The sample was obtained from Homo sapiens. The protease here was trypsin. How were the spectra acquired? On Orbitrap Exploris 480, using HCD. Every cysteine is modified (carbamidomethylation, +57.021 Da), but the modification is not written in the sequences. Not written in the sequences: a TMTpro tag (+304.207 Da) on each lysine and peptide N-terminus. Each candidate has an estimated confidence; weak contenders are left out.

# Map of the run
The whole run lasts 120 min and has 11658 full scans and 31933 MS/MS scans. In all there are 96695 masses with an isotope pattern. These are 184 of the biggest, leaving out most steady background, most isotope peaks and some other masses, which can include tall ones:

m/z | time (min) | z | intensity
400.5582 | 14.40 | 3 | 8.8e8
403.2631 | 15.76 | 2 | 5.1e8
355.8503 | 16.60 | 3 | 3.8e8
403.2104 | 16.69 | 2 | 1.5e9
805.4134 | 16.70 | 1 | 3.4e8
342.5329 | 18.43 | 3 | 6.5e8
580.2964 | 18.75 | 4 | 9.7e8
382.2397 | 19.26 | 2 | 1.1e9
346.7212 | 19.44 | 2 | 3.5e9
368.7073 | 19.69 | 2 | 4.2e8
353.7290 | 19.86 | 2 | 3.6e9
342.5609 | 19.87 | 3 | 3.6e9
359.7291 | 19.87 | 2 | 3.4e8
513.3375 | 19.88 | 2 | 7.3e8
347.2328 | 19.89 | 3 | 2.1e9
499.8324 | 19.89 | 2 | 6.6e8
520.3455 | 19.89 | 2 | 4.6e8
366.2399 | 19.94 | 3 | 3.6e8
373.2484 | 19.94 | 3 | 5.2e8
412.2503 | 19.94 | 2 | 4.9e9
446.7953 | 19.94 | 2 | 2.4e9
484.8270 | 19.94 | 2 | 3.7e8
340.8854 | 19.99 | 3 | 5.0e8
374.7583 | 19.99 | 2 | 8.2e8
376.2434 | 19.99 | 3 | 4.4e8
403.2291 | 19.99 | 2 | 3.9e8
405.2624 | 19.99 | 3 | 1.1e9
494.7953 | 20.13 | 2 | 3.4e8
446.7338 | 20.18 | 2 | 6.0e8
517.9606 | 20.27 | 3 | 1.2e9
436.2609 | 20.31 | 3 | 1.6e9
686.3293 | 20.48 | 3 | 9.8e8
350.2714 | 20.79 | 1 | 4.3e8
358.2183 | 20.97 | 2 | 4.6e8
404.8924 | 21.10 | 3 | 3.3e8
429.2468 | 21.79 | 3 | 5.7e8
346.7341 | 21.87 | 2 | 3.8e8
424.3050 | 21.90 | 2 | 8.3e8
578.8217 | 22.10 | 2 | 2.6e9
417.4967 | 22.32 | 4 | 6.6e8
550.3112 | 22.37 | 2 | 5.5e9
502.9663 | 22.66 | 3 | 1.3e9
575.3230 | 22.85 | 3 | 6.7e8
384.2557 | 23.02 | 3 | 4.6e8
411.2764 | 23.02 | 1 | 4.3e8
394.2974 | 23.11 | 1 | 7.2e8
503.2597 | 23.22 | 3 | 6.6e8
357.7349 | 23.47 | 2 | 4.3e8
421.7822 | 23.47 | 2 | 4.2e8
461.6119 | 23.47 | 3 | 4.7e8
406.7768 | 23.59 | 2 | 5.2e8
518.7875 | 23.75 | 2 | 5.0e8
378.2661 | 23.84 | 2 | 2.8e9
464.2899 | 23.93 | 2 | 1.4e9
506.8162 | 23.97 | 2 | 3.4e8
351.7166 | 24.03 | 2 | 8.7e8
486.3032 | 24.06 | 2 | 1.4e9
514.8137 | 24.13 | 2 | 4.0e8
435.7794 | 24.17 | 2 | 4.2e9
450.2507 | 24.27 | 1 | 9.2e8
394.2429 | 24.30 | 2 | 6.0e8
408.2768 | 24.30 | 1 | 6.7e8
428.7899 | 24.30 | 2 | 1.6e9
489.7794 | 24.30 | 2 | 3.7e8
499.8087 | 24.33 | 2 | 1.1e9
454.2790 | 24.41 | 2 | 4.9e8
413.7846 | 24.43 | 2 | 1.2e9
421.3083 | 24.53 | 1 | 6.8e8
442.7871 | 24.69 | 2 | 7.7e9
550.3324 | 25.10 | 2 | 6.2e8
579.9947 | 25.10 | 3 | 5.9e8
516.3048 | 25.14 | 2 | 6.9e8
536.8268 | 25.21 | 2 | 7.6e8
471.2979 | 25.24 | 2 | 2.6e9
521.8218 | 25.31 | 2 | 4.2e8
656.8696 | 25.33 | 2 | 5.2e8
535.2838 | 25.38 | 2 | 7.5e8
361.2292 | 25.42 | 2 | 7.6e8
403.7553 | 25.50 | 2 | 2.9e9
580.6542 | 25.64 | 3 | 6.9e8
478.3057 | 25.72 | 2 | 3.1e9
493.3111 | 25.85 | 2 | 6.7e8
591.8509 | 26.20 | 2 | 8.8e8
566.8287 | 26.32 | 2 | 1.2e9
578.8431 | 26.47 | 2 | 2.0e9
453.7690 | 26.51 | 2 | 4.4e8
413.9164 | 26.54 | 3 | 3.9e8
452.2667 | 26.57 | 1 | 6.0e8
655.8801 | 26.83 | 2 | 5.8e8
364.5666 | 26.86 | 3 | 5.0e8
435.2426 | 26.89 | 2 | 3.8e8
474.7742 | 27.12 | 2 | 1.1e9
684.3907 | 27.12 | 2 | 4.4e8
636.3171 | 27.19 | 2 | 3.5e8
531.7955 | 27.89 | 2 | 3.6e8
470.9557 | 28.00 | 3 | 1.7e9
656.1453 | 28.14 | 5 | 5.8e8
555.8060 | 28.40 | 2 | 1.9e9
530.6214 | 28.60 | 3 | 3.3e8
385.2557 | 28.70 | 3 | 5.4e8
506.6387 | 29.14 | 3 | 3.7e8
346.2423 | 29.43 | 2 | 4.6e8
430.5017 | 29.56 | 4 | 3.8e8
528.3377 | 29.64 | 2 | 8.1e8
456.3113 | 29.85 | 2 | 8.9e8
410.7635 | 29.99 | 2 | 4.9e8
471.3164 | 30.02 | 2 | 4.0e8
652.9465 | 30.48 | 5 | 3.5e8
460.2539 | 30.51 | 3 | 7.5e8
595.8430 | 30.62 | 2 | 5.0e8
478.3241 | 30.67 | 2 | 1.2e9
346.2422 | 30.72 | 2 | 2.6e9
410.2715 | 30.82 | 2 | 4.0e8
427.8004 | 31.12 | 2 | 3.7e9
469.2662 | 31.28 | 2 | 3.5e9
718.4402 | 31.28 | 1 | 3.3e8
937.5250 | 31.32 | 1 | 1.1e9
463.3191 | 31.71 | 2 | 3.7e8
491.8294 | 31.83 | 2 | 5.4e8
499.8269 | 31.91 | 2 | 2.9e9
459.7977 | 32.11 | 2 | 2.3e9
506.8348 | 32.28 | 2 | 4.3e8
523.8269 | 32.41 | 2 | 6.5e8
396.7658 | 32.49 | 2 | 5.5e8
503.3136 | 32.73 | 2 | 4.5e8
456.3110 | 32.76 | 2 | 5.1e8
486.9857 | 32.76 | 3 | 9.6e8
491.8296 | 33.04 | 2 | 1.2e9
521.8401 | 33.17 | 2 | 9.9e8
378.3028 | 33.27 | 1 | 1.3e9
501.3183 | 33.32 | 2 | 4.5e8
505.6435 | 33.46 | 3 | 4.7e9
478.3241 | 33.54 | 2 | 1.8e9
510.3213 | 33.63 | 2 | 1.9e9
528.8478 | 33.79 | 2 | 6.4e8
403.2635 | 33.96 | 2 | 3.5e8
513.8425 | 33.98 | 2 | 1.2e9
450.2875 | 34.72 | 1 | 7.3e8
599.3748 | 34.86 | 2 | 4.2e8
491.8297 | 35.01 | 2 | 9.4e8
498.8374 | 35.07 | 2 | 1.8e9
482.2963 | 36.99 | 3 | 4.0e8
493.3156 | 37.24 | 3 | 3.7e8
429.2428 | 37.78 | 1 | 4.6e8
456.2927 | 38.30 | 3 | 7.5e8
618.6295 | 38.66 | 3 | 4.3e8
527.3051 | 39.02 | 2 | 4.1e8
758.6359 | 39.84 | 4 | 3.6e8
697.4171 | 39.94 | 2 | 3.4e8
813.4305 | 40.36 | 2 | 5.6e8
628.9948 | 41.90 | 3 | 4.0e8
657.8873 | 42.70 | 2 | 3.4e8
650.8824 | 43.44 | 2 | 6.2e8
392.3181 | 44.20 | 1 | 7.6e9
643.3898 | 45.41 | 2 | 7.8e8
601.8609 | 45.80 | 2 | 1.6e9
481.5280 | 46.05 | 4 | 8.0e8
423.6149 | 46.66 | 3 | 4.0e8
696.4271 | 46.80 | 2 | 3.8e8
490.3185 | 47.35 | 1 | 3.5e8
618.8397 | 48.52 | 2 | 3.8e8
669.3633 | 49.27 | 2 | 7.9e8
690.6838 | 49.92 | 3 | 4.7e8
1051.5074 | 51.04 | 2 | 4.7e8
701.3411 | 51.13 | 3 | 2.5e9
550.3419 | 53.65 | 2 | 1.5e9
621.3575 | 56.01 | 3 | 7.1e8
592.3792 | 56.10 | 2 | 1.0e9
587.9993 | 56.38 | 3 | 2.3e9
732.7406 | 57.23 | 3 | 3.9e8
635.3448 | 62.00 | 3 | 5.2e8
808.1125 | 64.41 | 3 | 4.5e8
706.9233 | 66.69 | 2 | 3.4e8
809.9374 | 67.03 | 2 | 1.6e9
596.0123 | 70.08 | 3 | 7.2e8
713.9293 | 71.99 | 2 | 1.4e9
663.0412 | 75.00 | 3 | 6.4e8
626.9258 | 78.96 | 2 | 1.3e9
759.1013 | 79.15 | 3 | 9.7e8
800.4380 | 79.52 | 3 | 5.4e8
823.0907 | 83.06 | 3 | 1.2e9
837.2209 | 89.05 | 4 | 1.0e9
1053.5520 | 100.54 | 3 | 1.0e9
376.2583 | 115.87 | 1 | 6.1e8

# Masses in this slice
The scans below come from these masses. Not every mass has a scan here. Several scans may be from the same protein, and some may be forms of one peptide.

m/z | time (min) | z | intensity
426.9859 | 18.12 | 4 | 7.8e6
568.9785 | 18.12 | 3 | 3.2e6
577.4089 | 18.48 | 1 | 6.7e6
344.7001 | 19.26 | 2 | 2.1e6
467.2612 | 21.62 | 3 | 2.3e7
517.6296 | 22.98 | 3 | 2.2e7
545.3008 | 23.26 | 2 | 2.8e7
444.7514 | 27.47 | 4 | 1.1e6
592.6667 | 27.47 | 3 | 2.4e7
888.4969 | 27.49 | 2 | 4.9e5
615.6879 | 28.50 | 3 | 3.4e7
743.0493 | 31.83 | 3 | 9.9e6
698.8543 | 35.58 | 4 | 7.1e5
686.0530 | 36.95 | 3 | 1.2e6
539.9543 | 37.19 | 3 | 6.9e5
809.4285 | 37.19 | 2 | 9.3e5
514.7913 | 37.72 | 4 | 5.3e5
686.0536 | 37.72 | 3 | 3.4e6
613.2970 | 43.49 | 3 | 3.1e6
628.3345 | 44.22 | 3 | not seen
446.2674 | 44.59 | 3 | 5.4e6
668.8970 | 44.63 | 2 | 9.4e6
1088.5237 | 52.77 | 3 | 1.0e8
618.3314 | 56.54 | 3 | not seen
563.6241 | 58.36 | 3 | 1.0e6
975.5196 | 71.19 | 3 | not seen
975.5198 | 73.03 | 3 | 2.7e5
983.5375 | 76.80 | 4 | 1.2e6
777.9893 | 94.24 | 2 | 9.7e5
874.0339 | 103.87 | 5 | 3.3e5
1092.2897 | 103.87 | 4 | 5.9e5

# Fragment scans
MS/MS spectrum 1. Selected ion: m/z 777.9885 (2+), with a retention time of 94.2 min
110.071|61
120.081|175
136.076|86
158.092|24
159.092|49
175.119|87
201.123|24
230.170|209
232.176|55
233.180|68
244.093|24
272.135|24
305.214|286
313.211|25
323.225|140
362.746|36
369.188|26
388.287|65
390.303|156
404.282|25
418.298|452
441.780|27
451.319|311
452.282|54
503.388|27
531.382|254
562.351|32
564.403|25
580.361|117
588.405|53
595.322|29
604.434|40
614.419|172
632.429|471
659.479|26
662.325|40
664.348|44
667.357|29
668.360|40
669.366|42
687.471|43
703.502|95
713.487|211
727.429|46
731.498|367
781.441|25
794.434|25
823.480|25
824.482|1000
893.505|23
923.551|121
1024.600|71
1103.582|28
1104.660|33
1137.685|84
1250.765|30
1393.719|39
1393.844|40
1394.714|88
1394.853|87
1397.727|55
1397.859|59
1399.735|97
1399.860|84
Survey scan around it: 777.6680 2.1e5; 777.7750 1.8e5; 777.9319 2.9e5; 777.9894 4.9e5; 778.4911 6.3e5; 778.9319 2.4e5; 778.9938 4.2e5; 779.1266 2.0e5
Assignments: imm F at 120.081 | int. TV at 201.123 | tag ion at 305.214 | a(1) at 390.303 | b(1) at 418.298 | y(1) at 451.319 | a(2) at 503.388 | b(2) at 531.382 | y(2)-H2O at 562.351 | y(2) at 580.361 | a(3) at 604.434 | b(3)-H2O at 614.419 | b(3) at 632.429 | a(4) at 703.502 | b(4)-H2O at 713.487 | y(3) at 727.429 | b(4) at 731.498 | y(4) at 824.482 | y(5) at 923.551 | y(6) at 1024.600 | b(7) at 1104.660 | y(7) at 1137.685
Likeliest peptide: LLTVPFEK
Match confidence: very strong, 99%
Source protein: 6-phosphogluconolactonase (PGLS, O95336)

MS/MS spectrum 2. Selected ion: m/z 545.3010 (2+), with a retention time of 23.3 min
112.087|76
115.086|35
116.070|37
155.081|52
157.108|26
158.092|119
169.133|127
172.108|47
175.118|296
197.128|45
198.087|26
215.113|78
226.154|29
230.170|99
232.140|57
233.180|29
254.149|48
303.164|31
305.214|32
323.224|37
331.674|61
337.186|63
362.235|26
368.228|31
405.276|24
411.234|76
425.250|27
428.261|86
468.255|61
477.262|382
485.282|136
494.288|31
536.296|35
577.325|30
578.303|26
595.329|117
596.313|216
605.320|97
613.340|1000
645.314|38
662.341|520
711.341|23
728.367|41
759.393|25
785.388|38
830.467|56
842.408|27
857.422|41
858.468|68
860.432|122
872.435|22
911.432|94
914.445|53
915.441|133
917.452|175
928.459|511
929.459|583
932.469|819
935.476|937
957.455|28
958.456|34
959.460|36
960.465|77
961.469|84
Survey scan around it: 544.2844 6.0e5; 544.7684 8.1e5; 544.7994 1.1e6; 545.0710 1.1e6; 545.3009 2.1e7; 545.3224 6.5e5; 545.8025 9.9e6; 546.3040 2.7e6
Assignments: imm R-NH3 at 112.087 | int. GP at 155.081 | y(1)-H2O at 157.108 | y(1)-NH3 at 158.092 | int. PV-CO at 169.133 | y(1) at 175.118 | int. PV at 197.128 | y(2)-NH3 at 215.113 | y(2) at 232.140 | int. GPV at 254.149 | tag ion at 305.214 | b(1) at 362.235 | y(4)-NH3 at 411.234 | y(4) at 428.261 | y(5)-NH3 at 468.255 | b(2) at 477.262 | y(5) at 485.282 | precursor-H2O^2 at 536.296 | a(3) at 577.325 | y(6)-NH3 at 596.313 | b(3) at 605.320 | y(6) at 613.340 | b(4)-NH3 at 645.314 | b(4) at 662.341 | y(7)-NH3 at 711.341 | y(7) at 728.367 | b(5) at 759.393 | a(6) at 830.467 | b(6) at 858.468
Likeliest peptide: GDQGPVGR
Match confidence: very strong, 99%
Source protein: Collagen alpha-2(I) chain (COL1A2, P08123)

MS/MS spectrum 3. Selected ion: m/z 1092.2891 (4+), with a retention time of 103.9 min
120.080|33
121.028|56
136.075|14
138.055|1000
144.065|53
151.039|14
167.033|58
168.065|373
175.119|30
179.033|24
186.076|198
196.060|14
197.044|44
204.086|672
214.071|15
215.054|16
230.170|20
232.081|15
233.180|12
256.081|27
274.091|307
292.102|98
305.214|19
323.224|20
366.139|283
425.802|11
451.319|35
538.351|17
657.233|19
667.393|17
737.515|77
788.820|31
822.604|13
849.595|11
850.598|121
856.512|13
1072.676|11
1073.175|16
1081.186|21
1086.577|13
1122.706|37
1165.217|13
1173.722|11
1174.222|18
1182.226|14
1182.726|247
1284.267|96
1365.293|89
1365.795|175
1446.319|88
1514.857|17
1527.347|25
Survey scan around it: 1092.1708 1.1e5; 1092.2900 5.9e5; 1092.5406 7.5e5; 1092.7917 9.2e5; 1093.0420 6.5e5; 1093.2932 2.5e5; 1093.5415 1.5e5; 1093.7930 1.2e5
Assignments: imm F at 120.080 | HexNAc fragment oxonium at 138.055 | HexNAc fragment oxonium at 144.065 | HexNAc-2H2O oxonium at 168.065 | y(1) at 175.119 | HexNAc-H2O oxonium at 186.076 | HexNAc oxonium at 204.086 | NeuAc-H2O oxonium at 274.091 | NeuAc oxonium at 292.102 | tag ion at 305.214 | HexHexNAc oxonium at 366.139 | b(2)^2 at 425.802 | HexHexNAcNeuAc oxonium at 657.233 | b(1) at 737.515 | Y1^3 at 788.820 | a(2) at 822.604 | b(2) at 850.598 | Y2^3 at 856.512 | Y0^2 at 1081.186 | Y1^2 at 1182.726 | Y2^2 at 1284.267 | Y3^2 at 1365.293 | Y3^2 13C at 1365.795 | Y4^2 at 1446.319 | Y5^2 at 1527.347
Likeliest peptide: KLPPGLLAN(HexNAc4Hex5NeuAc2)FTLLR
Match confidence: strong, 90%
Source protein: Leucine-rich alpha-2-glycoprotein (LRG1, P02750)

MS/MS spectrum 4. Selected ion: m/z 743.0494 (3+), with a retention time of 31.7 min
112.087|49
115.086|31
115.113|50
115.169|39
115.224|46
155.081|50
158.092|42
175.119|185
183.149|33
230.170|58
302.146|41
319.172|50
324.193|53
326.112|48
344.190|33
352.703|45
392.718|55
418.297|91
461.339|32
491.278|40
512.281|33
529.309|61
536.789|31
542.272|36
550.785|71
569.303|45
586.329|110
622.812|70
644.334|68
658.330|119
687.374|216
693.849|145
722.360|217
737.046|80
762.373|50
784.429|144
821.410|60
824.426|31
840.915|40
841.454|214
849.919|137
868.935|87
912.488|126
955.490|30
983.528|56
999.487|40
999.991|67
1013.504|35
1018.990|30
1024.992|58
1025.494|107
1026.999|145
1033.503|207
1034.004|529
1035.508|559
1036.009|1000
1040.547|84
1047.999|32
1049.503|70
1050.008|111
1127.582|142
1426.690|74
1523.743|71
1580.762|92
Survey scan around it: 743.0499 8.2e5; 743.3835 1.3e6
Assignments: imm R-NH3 at 112.087 | int. GP at 155.081 | y(1)-NH3 at 158.092 | y(1) at 175.119 | y(3)-NH3 at 302.146 | y(3) at 319.172 | b(3)^2 at 324.193 | y(7)^2 at 344.190 | b(4)^2 at 352.703 | y(8)^2 at 392.718 | b(2) at 491.278 | y(5)-NH3 at 512.281 | y(5) at 529.309 | b(8)-NH3^2 at 542.272 | b(8)^2 at 550.785 | y(6)-NH3 at 569.303 | y(6) at 586.329 | b(10)^2 at 622.812 | b(11)^2 at 658.330 | y(7) at 687.374 | b(12)^2 at 693.849 | b(13)^2 at 722.360 | precursor-H2O^3 at 737.046 | y(17)^2 at 762.373 | y(8) at 784.429 | b(15)^2 at 821.410 | y(9)-NH3 at 824.426 | b(16)-H2O^2 at 840.915 | y(9) at 841.454 | b(16)^2 at 849.919 | y(19)^2 at 868.935 | y(10) at 912.488 | y(11) at 983.528 | y(12) at 1040.547 | y(13) at 1127.582 | y(16) at 1426.690 | y(17) at 1523.743 | y(18) at 1580.762
Likeliest peptide: GERGPP(ox)GESGAAGPTGPIGSR
Match confidence: moderate, 70%
Source protein: Collagen alpha-2(I) chain (COL1A2, P08123), if the peptide is right

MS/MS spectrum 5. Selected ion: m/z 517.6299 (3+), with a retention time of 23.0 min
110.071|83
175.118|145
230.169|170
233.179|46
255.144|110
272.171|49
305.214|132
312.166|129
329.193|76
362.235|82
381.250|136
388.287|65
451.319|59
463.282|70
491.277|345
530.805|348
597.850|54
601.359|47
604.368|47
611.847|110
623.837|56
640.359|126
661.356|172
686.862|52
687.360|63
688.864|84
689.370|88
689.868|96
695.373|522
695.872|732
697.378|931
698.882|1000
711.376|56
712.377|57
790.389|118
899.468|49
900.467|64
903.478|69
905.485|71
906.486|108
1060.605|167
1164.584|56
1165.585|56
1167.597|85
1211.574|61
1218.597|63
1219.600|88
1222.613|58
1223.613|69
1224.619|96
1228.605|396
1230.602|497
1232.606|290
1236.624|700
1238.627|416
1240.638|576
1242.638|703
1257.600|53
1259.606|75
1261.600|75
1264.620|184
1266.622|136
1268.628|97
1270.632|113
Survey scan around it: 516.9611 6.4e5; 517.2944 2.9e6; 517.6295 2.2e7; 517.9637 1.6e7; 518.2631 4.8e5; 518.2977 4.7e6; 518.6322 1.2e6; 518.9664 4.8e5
Assignments: y(1) at 175.118 | y(2)-NH3 at 255.144 | y(2) at 272.171 | tag ion at 305.214 | y(3)-NH3 at 312.166 | y(3) at 329.193 | b(1) at 362.235 | y(4)^2 at 381.250 | a(2) at 463.282 | b(2) at 491.277 | y(7)^2 at 530.805 | b(6)^2 at 611.847 | b(7)^2 at 640.359 | b(5) at 790.389 | y(7) at 1060.605
Likeliest peptide: GEP(ox)GEKGPR
Match confidence: moderate, 75%
Source protein: Collagen alpha-2(I) chain (COL1A2, P08123), if the peptide is right

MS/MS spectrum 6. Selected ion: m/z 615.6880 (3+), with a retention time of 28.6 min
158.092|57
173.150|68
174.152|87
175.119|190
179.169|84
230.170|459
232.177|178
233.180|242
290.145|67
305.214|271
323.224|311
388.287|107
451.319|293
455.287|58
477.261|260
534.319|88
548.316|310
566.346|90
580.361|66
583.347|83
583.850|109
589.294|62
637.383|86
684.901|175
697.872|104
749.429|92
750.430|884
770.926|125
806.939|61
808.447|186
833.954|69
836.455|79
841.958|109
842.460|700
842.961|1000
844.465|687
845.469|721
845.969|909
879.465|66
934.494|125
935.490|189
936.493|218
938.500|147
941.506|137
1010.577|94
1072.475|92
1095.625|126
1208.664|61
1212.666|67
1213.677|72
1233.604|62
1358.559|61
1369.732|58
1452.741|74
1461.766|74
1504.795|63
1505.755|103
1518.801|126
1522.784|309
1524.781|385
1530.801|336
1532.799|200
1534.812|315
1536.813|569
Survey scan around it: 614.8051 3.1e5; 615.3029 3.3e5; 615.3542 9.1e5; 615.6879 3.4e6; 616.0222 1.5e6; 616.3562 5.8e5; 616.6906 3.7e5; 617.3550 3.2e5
Assignments: tag ion at 305.214 | y(1) at 451.319 | b(3)^2 at 455.287 | b(2) at 477.261 | b(5)^2 at 548.316 | y(2) at 580.361 | y(3) at 637.383 | y(7)^2 at 684.901 | b(8)^2 at 697.872 | y(4) at 750.430 | y(5) at 879.465 | y(6) at 936.493 | b(5) at 1095.625 | b(6) at 1208.664
Likeliest peptide: GDKGEP(ox)GEK
Match confidence: strong, 90%
Source protein: Collagen alpha-2(I) chain (COL1A2, P08123)

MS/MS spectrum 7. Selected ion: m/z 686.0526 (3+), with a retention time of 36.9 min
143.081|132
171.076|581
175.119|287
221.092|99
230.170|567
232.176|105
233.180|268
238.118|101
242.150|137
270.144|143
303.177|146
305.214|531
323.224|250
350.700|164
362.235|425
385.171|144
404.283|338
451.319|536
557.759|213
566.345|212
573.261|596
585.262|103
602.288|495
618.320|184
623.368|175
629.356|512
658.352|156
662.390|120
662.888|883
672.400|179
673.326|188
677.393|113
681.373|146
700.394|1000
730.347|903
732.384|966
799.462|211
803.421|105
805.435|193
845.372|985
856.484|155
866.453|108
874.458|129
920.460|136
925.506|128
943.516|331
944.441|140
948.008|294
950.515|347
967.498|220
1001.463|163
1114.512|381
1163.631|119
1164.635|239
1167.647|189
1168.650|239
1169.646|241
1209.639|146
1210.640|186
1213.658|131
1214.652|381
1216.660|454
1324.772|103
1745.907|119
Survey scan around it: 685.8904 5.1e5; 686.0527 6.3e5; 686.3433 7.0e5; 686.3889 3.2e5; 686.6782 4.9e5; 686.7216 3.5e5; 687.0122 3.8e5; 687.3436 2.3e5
Assignments: tag ion at 305.214 | b(1) at 362.235 | y(1) at 451.319 | y(2) at 566.345 | y(3) at 623.368 | y(7)^2 at 662.888 | b(5) at 732.384 | b(11)^2 at 803.421 | y(7) at 1324.772
Likeliest peptide: GPTGDPGKN(deam)GDK
Match confidence: moderate, 65%
Source protein: Collagen alpha-2(I) chain (COL1A2, P08123), if the peptide is right

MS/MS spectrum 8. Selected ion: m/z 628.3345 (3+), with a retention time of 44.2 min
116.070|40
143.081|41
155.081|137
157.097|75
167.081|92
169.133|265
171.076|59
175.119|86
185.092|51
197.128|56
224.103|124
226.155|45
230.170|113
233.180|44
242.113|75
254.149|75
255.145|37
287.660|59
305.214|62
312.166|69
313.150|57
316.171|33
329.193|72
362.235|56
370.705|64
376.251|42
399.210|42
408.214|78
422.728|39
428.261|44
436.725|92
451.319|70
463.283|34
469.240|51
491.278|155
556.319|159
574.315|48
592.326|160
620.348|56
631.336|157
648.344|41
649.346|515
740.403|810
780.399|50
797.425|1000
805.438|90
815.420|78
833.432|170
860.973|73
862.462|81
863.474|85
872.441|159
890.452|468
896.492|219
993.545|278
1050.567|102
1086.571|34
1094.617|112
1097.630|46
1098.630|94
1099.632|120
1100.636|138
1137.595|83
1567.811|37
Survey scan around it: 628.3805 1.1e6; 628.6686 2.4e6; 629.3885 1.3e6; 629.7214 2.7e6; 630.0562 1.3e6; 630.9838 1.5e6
Assignments: int. GP(ox)-CO at 143.081 | int. GP at 155.081 | int. VG at 157.097 | int. PS-H2O at 167.081 | int. PV-CO at 169.133 | int. GP(ox) at 171.076 | y(1) at 175.119 | int. PS at 185.092 | int. PV at 197.128 | int. GPS-H2O at 224.103 | int. GPS at 242.113 | int. GPV at 254.149 | y(2)-NH3 at 255.145 | tag ion at 305.214 | y(3)-NH3 at 312.166 | int. P(ox)AGA at 313.150 | y(3) at 329.193 | b(1) at 362.235 | y(8)^2 at 370.705 | y(4) at 428.261 | a(2) at 463.283 | int. P(ox)AGAVG at 469.240 | b(2) at 491.278 | y(6) at 556.319 | b(3)-H2O at 574.315 | b(3) at 592.326 | b(4)-H2O at 631.336 | b(4) at 649.346 | y(8) at 740.403 | y(9)-NH3 at 780.399 | y(9) at 797.425 | a(6) at 805.438 | b(6)-H2O at 815.420 | b(6) at 833.432 | a(7) at 862.462 | b(7)-H2O at 872.441 | b(7) at 890.452 | y(10) at 896.492 | y(11) at 993.545 | y(12) at 1050.567 | b(9) at 1086.571 | y(13) at 1137.595
Likeliest peptide: GETGPSGPVGP(ox)AGAVGPR
Match confidence: moderate, 75%
Source protein: Collagen alpha-2(I) chain (COL1A2, P08123), if the peptide is right

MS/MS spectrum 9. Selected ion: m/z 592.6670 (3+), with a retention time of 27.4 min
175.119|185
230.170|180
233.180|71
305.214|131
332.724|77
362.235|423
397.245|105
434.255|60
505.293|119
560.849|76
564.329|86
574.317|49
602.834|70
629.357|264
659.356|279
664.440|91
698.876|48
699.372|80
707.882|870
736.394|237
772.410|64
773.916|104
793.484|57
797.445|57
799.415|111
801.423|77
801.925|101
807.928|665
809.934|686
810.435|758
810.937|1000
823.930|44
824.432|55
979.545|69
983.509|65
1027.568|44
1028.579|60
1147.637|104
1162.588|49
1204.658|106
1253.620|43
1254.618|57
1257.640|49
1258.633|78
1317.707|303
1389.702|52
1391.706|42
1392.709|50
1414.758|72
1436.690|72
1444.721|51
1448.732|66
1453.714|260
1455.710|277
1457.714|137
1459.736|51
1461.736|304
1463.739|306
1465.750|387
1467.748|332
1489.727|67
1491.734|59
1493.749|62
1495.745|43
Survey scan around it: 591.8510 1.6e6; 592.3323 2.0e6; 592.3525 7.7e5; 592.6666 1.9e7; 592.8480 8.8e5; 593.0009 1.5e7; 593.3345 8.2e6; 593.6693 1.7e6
Assignments: y(1) at 175.119 | tag ion at 305.214 | y(3)^2 at 332.724 | b(1) at 362.235 | y(4)^2 at 397.245 | y(10)^2 at 659.356 | y(3) at 664.440 | y(11)-H2O^2 at 698.876 | y(11)-NH3^2 at 699.372 | y(11)^2 at 707.882 | y(4) at 793.484 | b(6) at 797.445 | y(6) at 979.545 | b(8) at 983.509 | y(10) at 1317.707 | y(11) at 1414.758
Likeliest peptide: GPPGPSGEEGKR
Match confidence: very strong, 99%
Source protein: Collagen alpha-2(I) chain (COL1A2, P08123)

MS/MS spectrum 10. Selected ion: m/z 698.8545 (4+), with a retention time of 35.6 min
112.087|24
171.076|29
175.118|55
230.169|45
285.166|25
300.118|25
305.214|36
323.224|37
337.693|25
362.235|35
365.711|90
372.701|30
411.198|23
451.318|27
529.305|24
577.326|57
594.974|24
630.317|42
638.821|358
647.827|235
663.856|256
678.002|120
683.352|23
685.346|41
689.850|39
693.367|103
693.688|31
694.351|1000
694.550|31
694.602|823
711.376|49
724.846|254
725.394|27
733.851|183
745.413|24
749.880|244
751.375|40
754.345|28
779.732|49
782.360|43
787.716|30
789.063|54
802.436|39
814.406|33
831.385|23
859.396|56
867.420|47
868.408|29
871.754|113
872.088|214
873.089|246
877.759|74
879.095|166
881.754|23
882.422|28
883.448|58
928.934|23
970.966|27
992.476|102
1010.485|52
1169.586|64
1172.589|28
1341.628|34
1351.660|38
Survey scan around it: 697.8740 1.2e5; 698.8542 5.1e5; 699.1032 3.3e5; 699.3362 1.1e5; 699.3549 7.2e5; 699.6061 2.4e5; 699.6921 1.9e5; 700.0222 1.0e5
Assignments: imm R-NH3 at 112.087 | y(1) at 175.118 | int. AGR at 285.166 | tag ion at 305.214 | b(1) at 362.235 | b(9)^2 at 529.305 | b(4) at 577.326 | b(17)^3 at 594.974 | b(12)^2 at 663.856 | precursor-H2O^4 at 694.351 | precursor-NH3^4 at 694.602 | b(6) at 745.413 | b(14)^2 at 749.880 | b(7) at 802.436 | y(17)-NH3^2 at 831.385 | y(18)^2 at 868.408 | b(17)-NH3^2 at 883.448
Likeliest peptide: GASGPAGVRGPN(deam)GDAGRPGEPGLMGPR
Match confidence: moderate, 65%
Source protein: Collagen alpha-2(I) chain (COL1A2, P08123), if the peptide is right

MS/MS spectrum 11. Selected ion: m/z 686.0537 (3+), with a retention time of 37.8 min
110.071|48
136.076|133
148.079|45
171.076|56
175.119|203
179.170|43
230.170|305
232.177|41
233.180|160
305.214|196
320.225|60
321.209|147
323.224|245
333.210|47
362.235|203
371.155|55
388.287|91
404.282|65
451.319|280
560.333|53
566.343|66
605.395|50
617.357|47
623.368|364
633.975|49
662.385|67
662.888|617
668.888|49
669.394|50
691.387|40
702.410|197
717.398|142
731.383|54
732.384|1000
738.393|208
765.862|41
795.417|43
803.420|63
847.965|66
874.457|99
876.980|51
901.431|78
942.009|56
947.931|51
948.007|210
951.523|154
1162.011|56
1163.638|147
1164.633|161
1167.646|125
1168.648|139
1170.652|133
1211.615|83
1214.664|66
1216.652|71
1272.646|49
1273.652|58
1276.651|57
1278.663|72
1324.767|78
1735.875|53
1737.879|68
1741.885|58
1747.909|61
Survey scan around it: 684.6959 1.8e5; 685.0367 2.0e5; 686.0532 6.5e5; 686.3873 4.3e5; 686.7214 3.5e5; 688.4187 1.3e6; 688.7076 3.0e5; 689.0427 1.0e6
Assignments: tag ion at 305.214 | b(1) at 362.235 | int. PTGD at 371.155 | y(1) at 451.319 | b(3) at 560.333 | y(2) at 566.343 | b(4) at 617.357 | y(3) at 623.368 | y(7)^2 at 662.888 | int. DPGK at 702.410 | b(9)^2 at 717.398 | b(5) at 732.384 | y(4) at 738.393 | b(11)^2 at 803.420 | y(11)^2 at 847.965 | int. PGKN(deam)GD at 874.457 | y(7) at 1324.767
Likeliest peptide: GPTGDPGKN(deam)GDK
Match confidence: very strong, 99%
Source protein: Collagen alpha-2(I) chain (COL1A2, P08123)

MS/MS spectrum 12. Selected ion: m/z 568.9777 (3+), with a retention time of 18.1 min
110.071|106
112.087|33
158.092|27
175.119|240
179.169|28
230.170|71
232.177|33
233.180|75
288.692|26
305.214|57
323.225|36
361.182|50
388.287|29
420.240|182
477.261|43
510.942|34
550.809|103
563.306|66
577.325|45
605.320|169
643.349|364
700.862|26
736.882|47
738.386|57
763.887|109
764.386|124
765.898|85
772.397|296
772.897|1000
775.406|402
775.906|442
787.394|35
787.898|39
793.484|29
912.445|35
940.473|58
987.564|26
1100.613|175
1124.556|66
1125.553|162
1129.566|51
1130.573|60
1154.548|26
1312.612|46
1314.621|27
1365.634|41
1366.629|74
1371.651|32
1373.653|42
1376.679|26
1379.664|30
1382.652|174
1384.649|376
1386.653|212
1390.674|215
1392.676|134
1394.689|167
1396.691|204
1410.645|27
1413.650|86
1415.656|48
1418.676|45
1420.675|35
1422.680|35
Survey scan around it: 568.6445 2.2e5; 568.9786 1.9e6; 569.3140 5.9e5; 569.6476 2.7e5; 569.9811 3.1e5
Assignments: imm H at 110.071 | imm R-NH3 at 112.087 | y(1)-NH3 at 158.092 | y(1) at 175.119 | tag ion at 305.214 | y(3) at 361.182 | b(1) at 420.240 | b(2) at 477.261 | y(7)^2 at 550.809 | precursor-NH3^3 at 563.306 | a(3) at 577.325 | b(3) at 605.320 | y(9)^2 at 643.349 | y(4) at 793.484 | b(6) at 912.445 | y(6) at 987.564 | y(7) at 1100.613
Likeliest peptide: DGQP(ox)GHKGER
Match confidence: strong, 90%
Source protein: Collagen alpha-2(I) chain (COL1A2, P08123)

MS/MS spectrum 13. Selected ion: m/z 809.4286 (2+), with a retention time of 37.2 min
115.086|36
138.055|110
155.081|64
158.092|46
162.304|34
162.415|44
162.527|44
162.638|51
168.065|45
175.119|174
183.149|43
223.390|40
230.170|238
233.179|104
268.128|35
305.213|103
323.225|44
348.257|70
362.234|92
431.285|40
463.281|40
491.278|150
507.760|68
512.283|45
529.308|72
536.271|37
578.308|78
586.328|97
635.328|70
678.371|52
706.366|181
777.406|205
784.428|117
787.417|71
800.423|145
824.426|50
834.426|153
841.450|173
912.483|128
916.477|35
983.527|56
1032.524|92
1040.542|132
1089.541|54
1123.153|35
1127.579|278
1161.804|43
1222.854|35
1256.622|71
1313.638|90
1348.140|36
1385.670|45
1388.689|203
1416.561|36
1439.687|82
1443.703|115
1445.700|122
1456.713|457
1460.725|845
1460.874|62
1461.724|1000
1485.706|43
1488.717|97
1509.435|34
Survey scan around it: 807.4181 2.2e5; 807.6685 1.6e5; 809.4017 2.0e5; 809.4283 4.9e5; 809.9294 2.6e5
Assignments: y(1)-NH3 at 158.092 | y(1) at 175.119 | tag ion at 305.213 | b(1) at 362.234 | a(2) at 463.281 | b(2) at 491.278 | y(5)-NH3 at 512.283 | y(5) at 529.308 | b(3) at 578.308 | y(6) at 586.328 | b(4) at 635.328 | a(5) at 678.371 | b(5) at 706.366 | b(6) at 777.406 | y(8) at 784.428 | precursor-H2O^2 at 800.423 | y(9)-NH3 at 824.426 | b(7) at 834.426 | y(9) at 841.450 | y(10) at 912.483 | y(11) at 983.527 | b(9) at 1032.524 | y(12) at 1040.542 | b(10) at 1089.541 | y(13) at 1127.579 | y(14) at 1256.622
Likeliest peptide: GESGAAGPTGPIGSR
Match confidence: very strong, 99%
Source protein: Collagen alpha-2(I) chain (COL1A2, P08123)

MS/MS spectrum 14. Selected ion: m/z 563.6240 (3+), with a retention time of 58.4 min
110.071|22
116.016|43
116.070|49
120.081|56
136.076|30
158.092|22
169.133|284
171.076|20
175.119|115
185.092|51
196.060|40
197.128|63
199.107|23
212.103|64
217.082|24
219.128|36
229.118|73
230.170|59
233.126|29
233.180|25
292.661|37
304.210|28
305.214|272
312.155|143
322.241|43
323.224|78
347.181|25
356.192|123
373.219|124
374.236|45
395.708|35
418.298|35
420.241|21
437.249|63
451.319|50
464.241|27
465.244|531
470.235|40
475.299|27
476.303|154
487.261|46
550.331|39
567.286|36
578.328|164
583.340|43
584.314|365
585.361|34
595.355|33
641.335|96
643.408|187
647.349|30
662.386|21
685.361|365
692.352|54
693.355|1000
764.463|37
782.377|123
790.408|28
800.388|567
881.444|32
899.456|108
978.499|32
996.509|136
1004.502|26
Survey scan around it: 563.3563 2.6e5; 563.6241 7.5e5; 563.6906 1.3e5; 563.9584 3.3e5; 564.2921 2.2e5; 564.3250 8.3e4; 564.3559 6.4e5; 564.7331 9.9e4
Assignments: y(1)-NH3 at 158.092 | int. PV-CO at 169.133 | y(1) at 175.119 | int. PV at 197.128 | int. TP at 199.107 | int. PN at 212.103 | int. DT at 217.082 | int. LD at 229.118 | y(5)^2 at 292.661 | tag ion at 305.214 | int. DPV at 312.155 | y(3)-NH3 at 356.192 | y(3) at 373.219 | a(1) at 437.249 | b(1) at 465.244 | y(4)-NH3 at 470.235 | y(4) at 487.261 | a(2) at 550.331 | y(5)-NH3 at 567.286 | b(2) at 578.328 | y(5) at 584.314 | y(6) at 685.361 | b(3) at 693.355 | y(7)-H2O at 782.377 | b(4) at 790.408 | y(7) at 800.388 | y(8)-H2O at 881.444 | y(8) at 899.456 | y(9)-H2O at 978.499 | y(9) at 996.509 | b(6) at 1004.502
Likeliest peptide: CLDPVDTPNPTR
Match confidence: very strong, 99%
Source protein: Antileukoproteinase (SLPI, P03973)

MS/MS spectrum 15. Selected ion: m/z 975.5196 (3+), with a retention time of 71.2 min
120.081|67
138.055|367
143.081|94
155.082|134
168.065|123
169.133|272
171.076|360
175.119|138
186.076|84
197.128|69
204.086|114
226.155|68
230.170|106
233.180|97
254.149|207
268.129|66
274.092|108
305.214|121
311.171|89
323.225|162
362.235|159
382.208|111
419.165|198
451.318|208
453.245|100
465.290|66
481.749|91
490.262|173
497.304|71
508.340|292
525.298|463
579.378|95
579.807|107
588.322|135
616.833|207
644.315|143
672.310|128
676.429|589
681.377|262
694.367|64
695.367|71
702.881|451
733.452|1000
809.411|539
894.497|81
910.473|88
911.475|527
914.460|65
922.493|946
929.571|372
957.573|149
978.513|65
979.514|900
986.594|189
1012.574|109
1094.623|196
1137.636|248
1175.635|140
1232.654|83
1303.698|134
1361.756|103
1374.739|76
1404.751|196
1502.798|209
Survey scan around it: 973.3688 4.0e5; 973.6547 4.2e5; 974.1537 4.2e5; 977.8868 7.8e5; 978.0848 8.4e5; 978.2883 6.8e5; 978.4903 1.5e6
Assignments: no assignments
Likeliest peptide: not identified

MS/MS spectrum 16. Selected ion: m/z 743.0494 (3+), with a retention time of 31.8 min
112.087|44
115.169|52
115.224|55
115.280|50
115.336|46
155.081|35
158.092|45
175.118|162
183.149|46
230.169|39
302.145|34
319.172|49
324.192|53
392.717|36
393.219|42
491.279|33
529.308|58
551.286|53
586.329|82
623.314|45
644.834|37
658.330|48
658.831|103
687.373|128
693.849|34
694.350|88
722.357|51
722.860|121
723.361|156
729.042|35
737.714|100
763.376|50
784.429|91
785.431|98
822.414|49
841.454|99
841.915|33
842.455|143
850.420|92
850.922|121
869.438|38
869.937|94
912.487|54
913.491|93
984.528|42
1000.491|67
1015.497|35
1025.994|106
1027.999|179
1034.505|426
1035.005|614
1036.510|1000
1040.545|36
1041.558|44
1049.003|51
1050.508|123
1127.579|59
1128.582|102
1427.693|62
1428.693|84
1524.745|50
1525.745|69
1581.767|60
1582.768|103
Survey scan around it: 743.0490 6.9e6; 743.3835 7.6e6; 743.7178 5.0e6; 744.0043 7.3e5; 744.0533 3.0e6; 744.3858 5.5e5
Compared with scan 13, this peptide measures about 609.28 Da heavier. The peaks in common include that scan's y(1), y(5), y(6), y(8), y(9), y(10), y(12) and y(13).
Assignments: imm R-NH3 at 112.087 | y(1)-NH3 at 158.092 | y(1) at 175.118 | y(3)-NH3 at 302.145 | y(3) at 319.172 | b(3)^2 at 324.192 | y(8)^2 at 392.717 | b(2) at 491.279 | y(5) at 529.308 | y(6) at 586.329 | b(11)^2 at 658.330 | y(7) at 687.373 | b(12)^2 at 693.849 | b(13)^2 at 722.357 | y(8) at 784.429 | y(9) at 841.454 | y(10) at 912.487 | y(12) at 1040.545 | y(13) at 1127.579
Likeliest peptide: GERGPP(ox)GESGAAGPTGPIGSR
Match confidence: moderate, 65%
Source protein: Collagen alpha-2(I) chain (COL1A2, P08123), if the peptide is right

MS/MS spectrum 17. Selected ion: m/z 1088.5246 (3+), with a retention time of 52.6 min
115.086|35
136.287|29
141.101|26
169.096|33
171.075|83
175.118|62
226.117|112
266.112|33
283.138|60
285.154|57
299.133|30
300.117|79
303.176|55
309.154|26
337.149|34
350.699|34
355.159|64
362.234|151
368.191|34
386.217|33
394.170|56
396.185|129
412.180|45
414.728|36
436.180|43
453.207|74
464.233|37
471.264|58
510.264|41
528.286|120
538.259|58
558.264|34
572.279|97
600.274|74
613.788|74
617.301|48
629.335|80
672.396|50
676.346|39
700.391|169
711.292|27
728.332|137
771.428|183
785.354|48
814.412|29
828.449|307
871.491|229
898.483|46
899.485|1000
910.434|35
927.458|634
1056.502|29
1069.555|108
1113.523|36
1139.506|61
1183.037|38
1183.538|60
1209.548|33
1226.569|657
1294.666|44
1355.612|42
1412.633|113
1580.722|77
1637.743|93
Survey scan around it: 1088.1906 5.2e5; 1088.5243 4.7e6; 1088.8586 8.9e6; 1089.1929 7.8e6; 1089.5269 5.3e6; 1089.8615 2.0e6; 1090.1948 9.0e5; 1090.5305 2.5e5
Assignments: int. PA-CO at 141.101 | int. PA at 169.096 | int. P(ox)G at 171.075 | y(1) at 175.118 | int. PQ at 226.117 | int. GPQ at 283.138 | int. P(ox)GQ at 299.133 | int. GEP(ox) at 300.117 | y(3) at 303.176 | int. PAGE at 355.159 | b(1) at 362.234 | int. P(ox)GPQ at 396.185 | int. P(ox)GPQG at 453.207 | y(10)^2 at 464.233 | y(5) at 471.264 | y(6) at 528.286 | int. PQGFQ at 558.264 | int. P(ox)GPQGF at 600.274 | y(13)^2 at 613.788 | y(7) at 629.335 | a(5) at 672.396 | b(5) at 700.391 | b(6) at 771.428 | y(9) at 814.412 | b(7) at 828.449 | a(8) at 871.491 | b(8) at 899.485 | y(10)-NH3 at 910.434 | y(10) at 927.458 | y(11) at 1056.502 | b(10) at 1069.555 | y(12) at 1113.523 | y(25)^2 at 1183.037 | y(25)^2 13C at 1183.538 | y(13)-NH3 at 1209.548 | y(13) at 1226.569 | b(12) at 1294.666 | y(14) at 1355.612 | y(15) at 1412.633 | y(17) at 1580.722 | y(18) at 1637.743
Likeliest peptide: GPP(ox)GAAGAP(ox)GPQGFQGPAGEP(ox)GEP(ox)GQTGPAGAR
Match confidence: moderate, 65%
Source protein: Collagen alpha-2(I) chain (COL1A2, P08123), if the peptide is right

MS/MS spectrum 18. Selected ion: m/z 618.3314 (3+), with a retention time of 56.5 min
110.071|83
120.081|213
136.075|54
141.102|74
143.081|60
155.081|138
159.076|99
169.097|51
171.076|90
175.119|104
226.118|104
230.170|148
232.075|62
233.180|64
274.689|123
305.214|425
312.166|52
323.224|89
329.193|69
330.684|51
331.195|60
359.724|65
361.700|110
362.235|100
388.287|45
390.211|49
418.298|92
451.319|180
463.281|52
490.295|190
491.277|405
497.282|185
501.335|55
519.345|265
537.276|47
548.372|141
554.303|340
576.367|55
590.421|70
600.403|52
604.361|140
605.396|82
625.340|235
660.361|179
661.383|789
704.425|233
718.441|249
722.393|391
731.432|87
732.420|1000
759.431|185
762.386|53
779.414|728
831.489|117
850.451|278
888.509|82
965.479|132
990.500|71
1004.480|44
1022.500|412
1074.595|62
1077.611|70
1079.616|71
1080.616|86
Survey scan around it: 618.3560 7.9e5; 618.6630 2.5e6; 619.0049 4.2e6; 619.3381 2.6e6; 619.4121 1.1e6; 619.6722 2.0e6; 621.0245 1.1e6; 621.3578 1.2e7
Assignments: int. PA-CO at 141.102 | int. GP at 155.081 | int. PA at 169.097 | y(1) at 175.119 | int. AGP at 226.118 | tag ion at 305.214 | y(3)-NH3 at 312.166 | y(3) at 329.193 | y(8)^2 at 361.700 | b(1) at 362.235 | y(9)^2 at 390.211 | a(2) at 463.281 | b(2) at 491.277 | y(5) at 497.282 | y(6)-NH3 at 537.276 | y(6) at 554.303 | a(3) at 576.367 | b(3) at 604.361 | y(7) at 625.340 | b(4) at 661.383 | a(5) at 704.425 | y(8) at 722.393 | b(5) at 732.420 | y(9)-NH3 at 762.386 | y(9) at 779.414 | b(6) at 831.489 | y(10) at 850.451 | b(7) at 888.509 | y(11) at 965.479 | y(12) at 1022.500
Likeliest peptide: GEIGAVGN(deam)AGPAGPAGPR
Match confidence: very strong, 99%
Source protein: Collagen alpha-2(I) chain (COL1A2, P08123)

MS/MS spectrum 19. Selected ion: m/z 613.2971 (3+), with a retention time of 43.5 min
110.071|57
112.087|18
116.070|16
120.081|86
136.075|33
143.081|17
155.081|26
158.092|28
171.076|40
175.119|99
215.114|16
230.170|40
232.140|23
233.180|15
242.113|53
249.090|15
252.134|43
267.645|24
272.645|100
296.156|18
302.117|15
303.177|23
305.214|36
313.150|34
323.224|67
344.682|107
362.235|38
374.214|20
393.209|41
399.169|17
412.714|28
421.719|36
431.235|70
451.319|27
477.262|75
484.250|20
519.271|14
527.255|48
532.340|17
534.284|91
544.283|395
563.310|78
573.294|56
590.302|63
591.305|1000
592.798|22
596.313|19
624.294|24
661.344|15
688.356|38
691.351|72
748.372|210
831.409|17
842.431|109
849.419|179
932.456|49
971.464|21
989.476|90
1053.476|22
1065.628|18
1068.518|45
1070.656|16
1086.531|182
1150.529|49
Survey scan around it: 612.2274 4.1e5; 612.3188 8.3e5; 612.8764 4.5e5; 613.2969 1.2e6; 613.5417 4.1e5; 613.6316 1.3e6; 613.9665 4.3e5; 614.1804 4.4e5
Assignments: imm R-NH3 at 112.087 | imm F at 120.081 | int. AA at 143.081 | int. GP at 155.081 | y(1)-NH3 at 158.092 | int. P(ox)G at 171.076 | y(1) at 175.119 | y(2)-NH3 at 215.114 | y(2) at 232.140 | int. P(ox)GA at 242.113 | int. M(ox)T at 249.090 | int. GPP at 252.134 | y(6)^2 at 272.645 | int. PGM(ox) at 302.117 | y(3) at 303.177 | tag ion at 305.214 | int. P(ox)GAA at 313.150 | b(1) at 362.235 | y(4) at 374.214 | int. PPGM(ox) at 399.169 | y(5) at 431.235 | b(2) at 477.262 | y(6)-NH3 at 527.255 | b(3) at 534.284 | y(6) at 544.283 | a(4) at 563.310 | b(4)-H2O at 573.294 | b(4) at 591.305 | y(13)^2 at 624.294 | b(5) at 688.356 | y(7) at 691.351 | y(8) at 748.372 | y(9)-H2O at 831.409 | b(7) at 842.431 | y(9) at 849.419 | y(10)-CH4SO at 932.456 | b(8)-H2O at 971.464 | y(11)-CH4SO at 989.476 | y(11) at 1053.476 | y(12)-CH4SO at 1086.531 | y(12) at 1150.529
Likeliest peptide: GDGGPPGM(ox)TGFP(ox)GAAGR
Match confidence: strong, 90%
Source protein: Collagen alpha-2(I) chain (COL1A2, P08123)

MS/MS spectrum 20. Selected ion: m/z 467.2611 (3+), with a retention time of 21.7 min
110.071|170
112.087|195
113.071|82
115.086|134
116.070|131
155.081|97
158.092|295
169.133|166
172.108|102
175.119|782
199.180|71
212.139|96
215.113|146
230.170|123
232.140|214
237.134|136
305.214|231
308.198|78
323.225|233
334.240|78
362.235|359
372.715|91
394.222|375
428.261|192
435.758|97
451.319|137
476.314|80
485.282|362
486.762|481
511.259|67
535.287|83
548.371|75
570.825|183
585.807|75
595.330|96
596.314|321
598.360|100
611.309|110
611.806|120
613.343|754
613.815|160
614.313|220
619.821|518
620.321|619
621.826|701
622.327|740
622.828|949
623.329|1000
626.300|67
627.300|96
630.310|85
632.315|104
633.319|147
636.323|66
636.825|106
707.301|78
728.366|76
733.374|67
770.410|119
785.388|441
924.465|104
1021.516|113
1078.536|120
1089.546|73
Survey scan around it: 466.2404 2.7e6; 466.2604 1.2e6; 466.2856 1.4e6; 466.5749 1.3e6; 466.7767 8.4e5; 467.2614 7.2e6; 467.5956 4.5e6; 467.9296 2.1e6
Against scan 2, the neutral mass is about 310.17 Da heavier. Shared peaks include that scan's b(1), y(1), y(2), y(4), y(5), y(6) and y(7).
Assignments: imm R-NH3 at 112.087 | y(1)-NH3 at 158.092 | y(1) at 175.119 | y(2)-NH3 at 215.113 | y(2) at 232.140 | tag ion at 305.214 | b(3)^2 at 308.198 | a(1) at 334.240 | b(1) at 362.235 | b(5)^2 at 394.222 | y(4) at 428.261 | y(5) at 485.282 | b(7)^2 at 486.762 | y(10)-NH3^2 at 511.259 | b(8)^2 at 535.287 | y(6)-NH3 at 596.314 | b(3)-NH3 at 598.360 | y(6) at 613.343 | y(7) at 728.366 | b(5)-NH3 at 770.410 | y(8) at 785.388 | y(9)-NH3 at 924.465 | y(10)-NH3 at 1021.516
Likeliest peptide: GPRGDQGPVGR
Match confidence: very strong, 99%
Source protein: Collagen alpha-2(I) chain (COL1A2, P08123)

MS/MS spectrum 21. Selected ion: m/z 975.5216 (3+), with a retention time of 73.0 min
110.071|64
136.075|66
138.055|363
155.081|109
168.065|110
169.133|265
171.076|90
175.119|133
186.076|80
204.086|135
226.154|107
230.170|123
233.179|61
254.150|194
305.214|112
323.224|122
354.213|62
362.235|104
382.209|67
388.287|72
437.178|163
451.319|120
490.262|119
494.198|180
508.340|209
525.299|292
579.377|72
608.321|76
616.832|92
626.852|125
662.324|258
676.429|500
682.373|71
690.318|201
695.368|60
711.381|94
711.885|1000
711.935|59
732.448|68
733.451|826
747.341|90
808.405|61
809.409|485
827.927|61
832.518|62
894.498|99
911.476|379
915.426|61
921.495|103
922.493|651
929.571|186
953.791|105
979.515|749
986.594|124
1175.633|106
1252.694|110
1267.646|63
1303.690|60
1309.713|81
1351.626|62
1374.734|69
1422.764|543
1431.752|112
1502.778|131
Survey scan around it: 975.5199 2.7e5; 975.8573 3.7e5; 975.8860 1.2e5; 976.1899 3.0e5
Assignments: no assignments
Likeliest peptide: not identified

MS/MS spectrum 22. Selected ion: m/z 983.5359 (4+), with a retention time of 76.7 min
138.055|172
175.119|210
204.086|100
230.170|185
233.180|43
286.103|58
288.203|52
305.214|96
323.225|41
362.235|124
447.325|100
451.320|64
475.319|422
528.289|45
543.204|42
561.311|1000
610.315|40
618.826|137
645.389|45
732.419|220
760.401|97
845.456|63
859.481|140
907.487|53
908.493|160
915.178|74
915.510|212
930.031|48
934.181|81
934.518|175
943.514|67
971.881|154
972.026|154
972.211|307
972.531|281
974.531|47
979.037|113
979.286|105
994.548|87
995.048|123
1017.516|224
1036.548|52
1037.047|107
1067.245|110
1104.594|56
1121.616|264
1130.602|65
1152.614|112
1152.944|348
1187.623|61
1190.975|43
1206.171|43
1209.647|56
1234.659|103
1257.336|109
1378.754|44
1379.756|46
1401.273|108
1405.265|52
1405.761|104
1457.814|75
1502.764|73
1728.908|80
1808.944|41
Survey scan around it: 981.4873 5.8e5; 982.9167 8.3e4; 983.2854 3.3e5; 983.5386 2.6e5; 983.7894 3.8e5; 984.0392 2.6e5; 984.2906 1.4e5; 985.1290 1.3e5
Assignments: y(1) at 175.119 | tag ion at 305.214 | b(1) at 362.235 | a(2) at 447.325 | b(2) at 475.319 | y(6) at 528.289 | y(12)^2 at 561.311 | y(13)-NH3^2 at 610.315 | y(13)^2 at 618.826 | b(4) at 645.389 | b(5) at 732.419 | y(16)^2 at 760.401 | y(10) at 908.493 | y(20)^2 at 943.514 | y(21)^2 at 972.026 | y(28)^3 at 972.531 | precursor-H2O^4 at 979.037 | precursor-NH3^4 at 979.286 | b(15)^2 at 995.048 | y(22)^2 at 1036.548 | y(22)^2 13C at 1037.047 | y(31)^3 at 1067.245 | y(12)-NH3 at 1104.594 | y(12) at 1121.616 | y(34)^3 at 1152.944 | b(24)^2 at 1405.761 | y(16)-NH3 at 1502.764 | y(34)^2 at 1728.908
Likeliest peptide: GLP(ox)GSP(ox)GNIGP(ox)AGKEGPVGLP(ox)GIDGRP(ox)GPIGPAGAR
Match confidence: very weak, 35%
Source protein: Collagen alpha-2(I) chain (COL1A2, P08123), if the peptide is right

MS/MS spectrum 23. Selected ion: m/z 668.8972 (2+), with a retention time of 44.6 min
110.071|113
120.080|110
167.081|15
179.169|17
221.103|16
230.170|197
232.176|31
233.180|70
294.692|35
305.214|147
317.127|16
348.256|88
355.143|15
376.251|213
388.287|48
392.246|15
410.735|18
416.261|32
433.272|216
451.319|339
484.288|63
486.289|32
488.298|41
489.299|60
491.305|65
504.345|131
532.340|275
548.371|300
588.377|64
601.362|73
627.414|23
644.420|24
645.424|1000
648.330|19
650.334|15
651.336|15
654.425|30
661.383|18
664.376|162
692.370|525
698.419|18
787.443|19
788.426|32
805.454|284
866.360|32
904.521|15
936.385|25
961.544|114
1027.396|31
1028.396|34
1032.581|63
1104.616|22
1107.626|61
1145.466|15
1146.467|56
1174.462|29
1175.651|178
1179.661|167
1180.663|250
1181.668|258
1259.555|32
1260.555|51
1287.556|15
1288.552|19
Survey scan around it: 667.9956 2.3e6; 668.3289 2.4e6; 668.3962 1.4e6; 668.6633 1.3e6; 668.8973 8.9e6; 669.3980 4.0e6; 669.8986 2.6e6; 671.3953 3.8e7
Assignments: tag ion at 305.214 | int. GVC at 317.127 | a(1) at 348.256 | int. CPP at 355.143 | b(1) at 376.251 | b(2) at 433.272 | y(1) at 451.319 | a(3) at 504.345 | b(3) at 532.340 | y(2) at 548.371 | y(3)-H2O at 627.414 | y(3) at 645.424 | a(4) at 664.376 | b(4) at 692.370 | y(4)-H2O at 787.443 | y(4)-NH3 at 788.426 | y(4) at 805.454 | y(5) at 904.521 | y(6) at 961.544
Likeliest peptide: AGVCPPK
Match confidence: very strong, 99%
Source protein: Antileukoproteinase (SLPI, P03973)

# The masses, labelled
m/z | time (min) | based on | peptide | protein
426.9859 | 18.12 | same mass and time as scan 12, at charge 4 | DGQP(ox)GHKGER | COL1A2
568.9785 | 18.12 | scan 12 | DGQP(ox)GHKGER | COL1A2
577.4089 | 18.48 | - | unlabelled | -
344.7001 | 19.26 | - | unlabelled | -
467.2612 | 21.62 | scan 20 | GPRGDQGPVGR | COL1A2
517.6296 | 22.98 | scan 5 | GEP(ox)GEKGPR (uncertain) | COL1A2, if the peptide is right
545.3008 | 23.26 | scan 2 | GDQGPVGR | COL1A2
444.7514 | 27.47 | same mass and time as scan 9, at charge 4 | GPPGPSGEEGKR | COL1A2
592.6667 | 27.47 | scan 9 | GPPGPSGEEGKR | COL1A2
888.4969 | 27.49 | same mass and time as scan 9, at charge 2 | GPPGPSGEEGKR | COL1A2
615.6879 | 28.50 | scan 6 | GDKGEP(ox)GEK | COL1A2
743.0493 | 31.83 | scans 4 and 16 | GERGPP(ox)GESGAAGPTGPIGSR (uncertain) | COL1A2, if the peptide is right
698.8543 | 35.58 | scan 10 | GASGPAGVRGPN(deam)GDAGRPGEPGLMGPR (uncertain) | COL1A2, if the peptide is right
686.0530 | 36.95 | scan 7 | GPTGDPGKN(deam)GDK (uncertain) | COL1A2, if the peptide is right
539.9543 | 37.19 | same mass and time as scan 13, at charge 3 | GESGAAGPTGPIGSR | COL1A2
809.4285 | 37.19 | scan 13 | GESGAAGPTGPIGSR | COL1A2
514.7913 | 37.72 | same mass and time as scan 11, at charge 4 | GPTGDPGKN(deam)GDK | COL1A2
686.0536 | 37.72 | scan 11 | GPTGDPGKN(deam)GDK | COL1A2
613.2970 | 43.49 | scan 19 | GDGGPPGM(ox)TGFP(ox)GAAGR | COL1A2
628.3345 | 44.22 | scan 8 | GETGPSGPVGP(ox)AGAVGPR (uncertain) | COL1A2, if the peptide is right
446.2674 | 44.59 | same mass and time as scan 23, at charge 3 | AGVCPPK | SLPI
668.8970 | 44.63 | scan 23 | AGVCPPK | SLPI
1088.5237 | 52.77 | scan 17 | GPP(ox)GAAGAP(ox)GPQGFQGPAGEP(ox)GEP(ox)GQTGPAGAR (uncertain) | COL1A2, if the peptide is right
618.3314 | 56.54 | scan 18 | GEIGAVGN(deam)AGPAGPAGPR | COL1A2
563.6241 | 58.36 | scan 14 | CLDPVDTPNPTR | SLPI
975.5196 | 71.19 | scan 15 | unlabelled | -
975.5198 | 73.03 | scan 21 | unlabelled | -
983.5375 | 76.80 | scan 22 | GLP(ox)GSP(ox)GNIGP(ox)AGKEGPVGLP(ox)GIDGRP(ox)GPIGPAGAR (only a guess) | COL1A2, if the peptide is right
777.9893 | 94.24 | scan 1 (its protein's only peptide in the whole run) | LLTVPFEK | PGLS (rests on one peptide)
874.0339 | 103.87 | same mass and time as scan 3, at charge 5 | KLPPGLLAN(HexNAc4Hex5NeuAc2)FTLLR | LRG1
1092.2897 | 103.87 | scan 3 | KLPPGLLAN(HexNAc4Hex5NeuAc2)FTLLR | LRG1

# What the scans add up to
- Scans 2, 6, 9, 11, 12, 13, 18, 19 and 20: 9 peptides of Collagen alpha-2(I) chain (COL1A2, P08123). These scans cover residues 265-282, 370-381, 499-510, 595-609, 778-794, 820-830, 939-948 and 1006-1014 of its 1366 residues. Scans 4, 5, 7, 8, 10, 16, 17 and 22 may belong here too.
- Scans 14 and 23: 2 peptides of Antileukoproteinase (SLPI, P03973). These scans cover residues 32-38 and 72-83 of its 132 residues.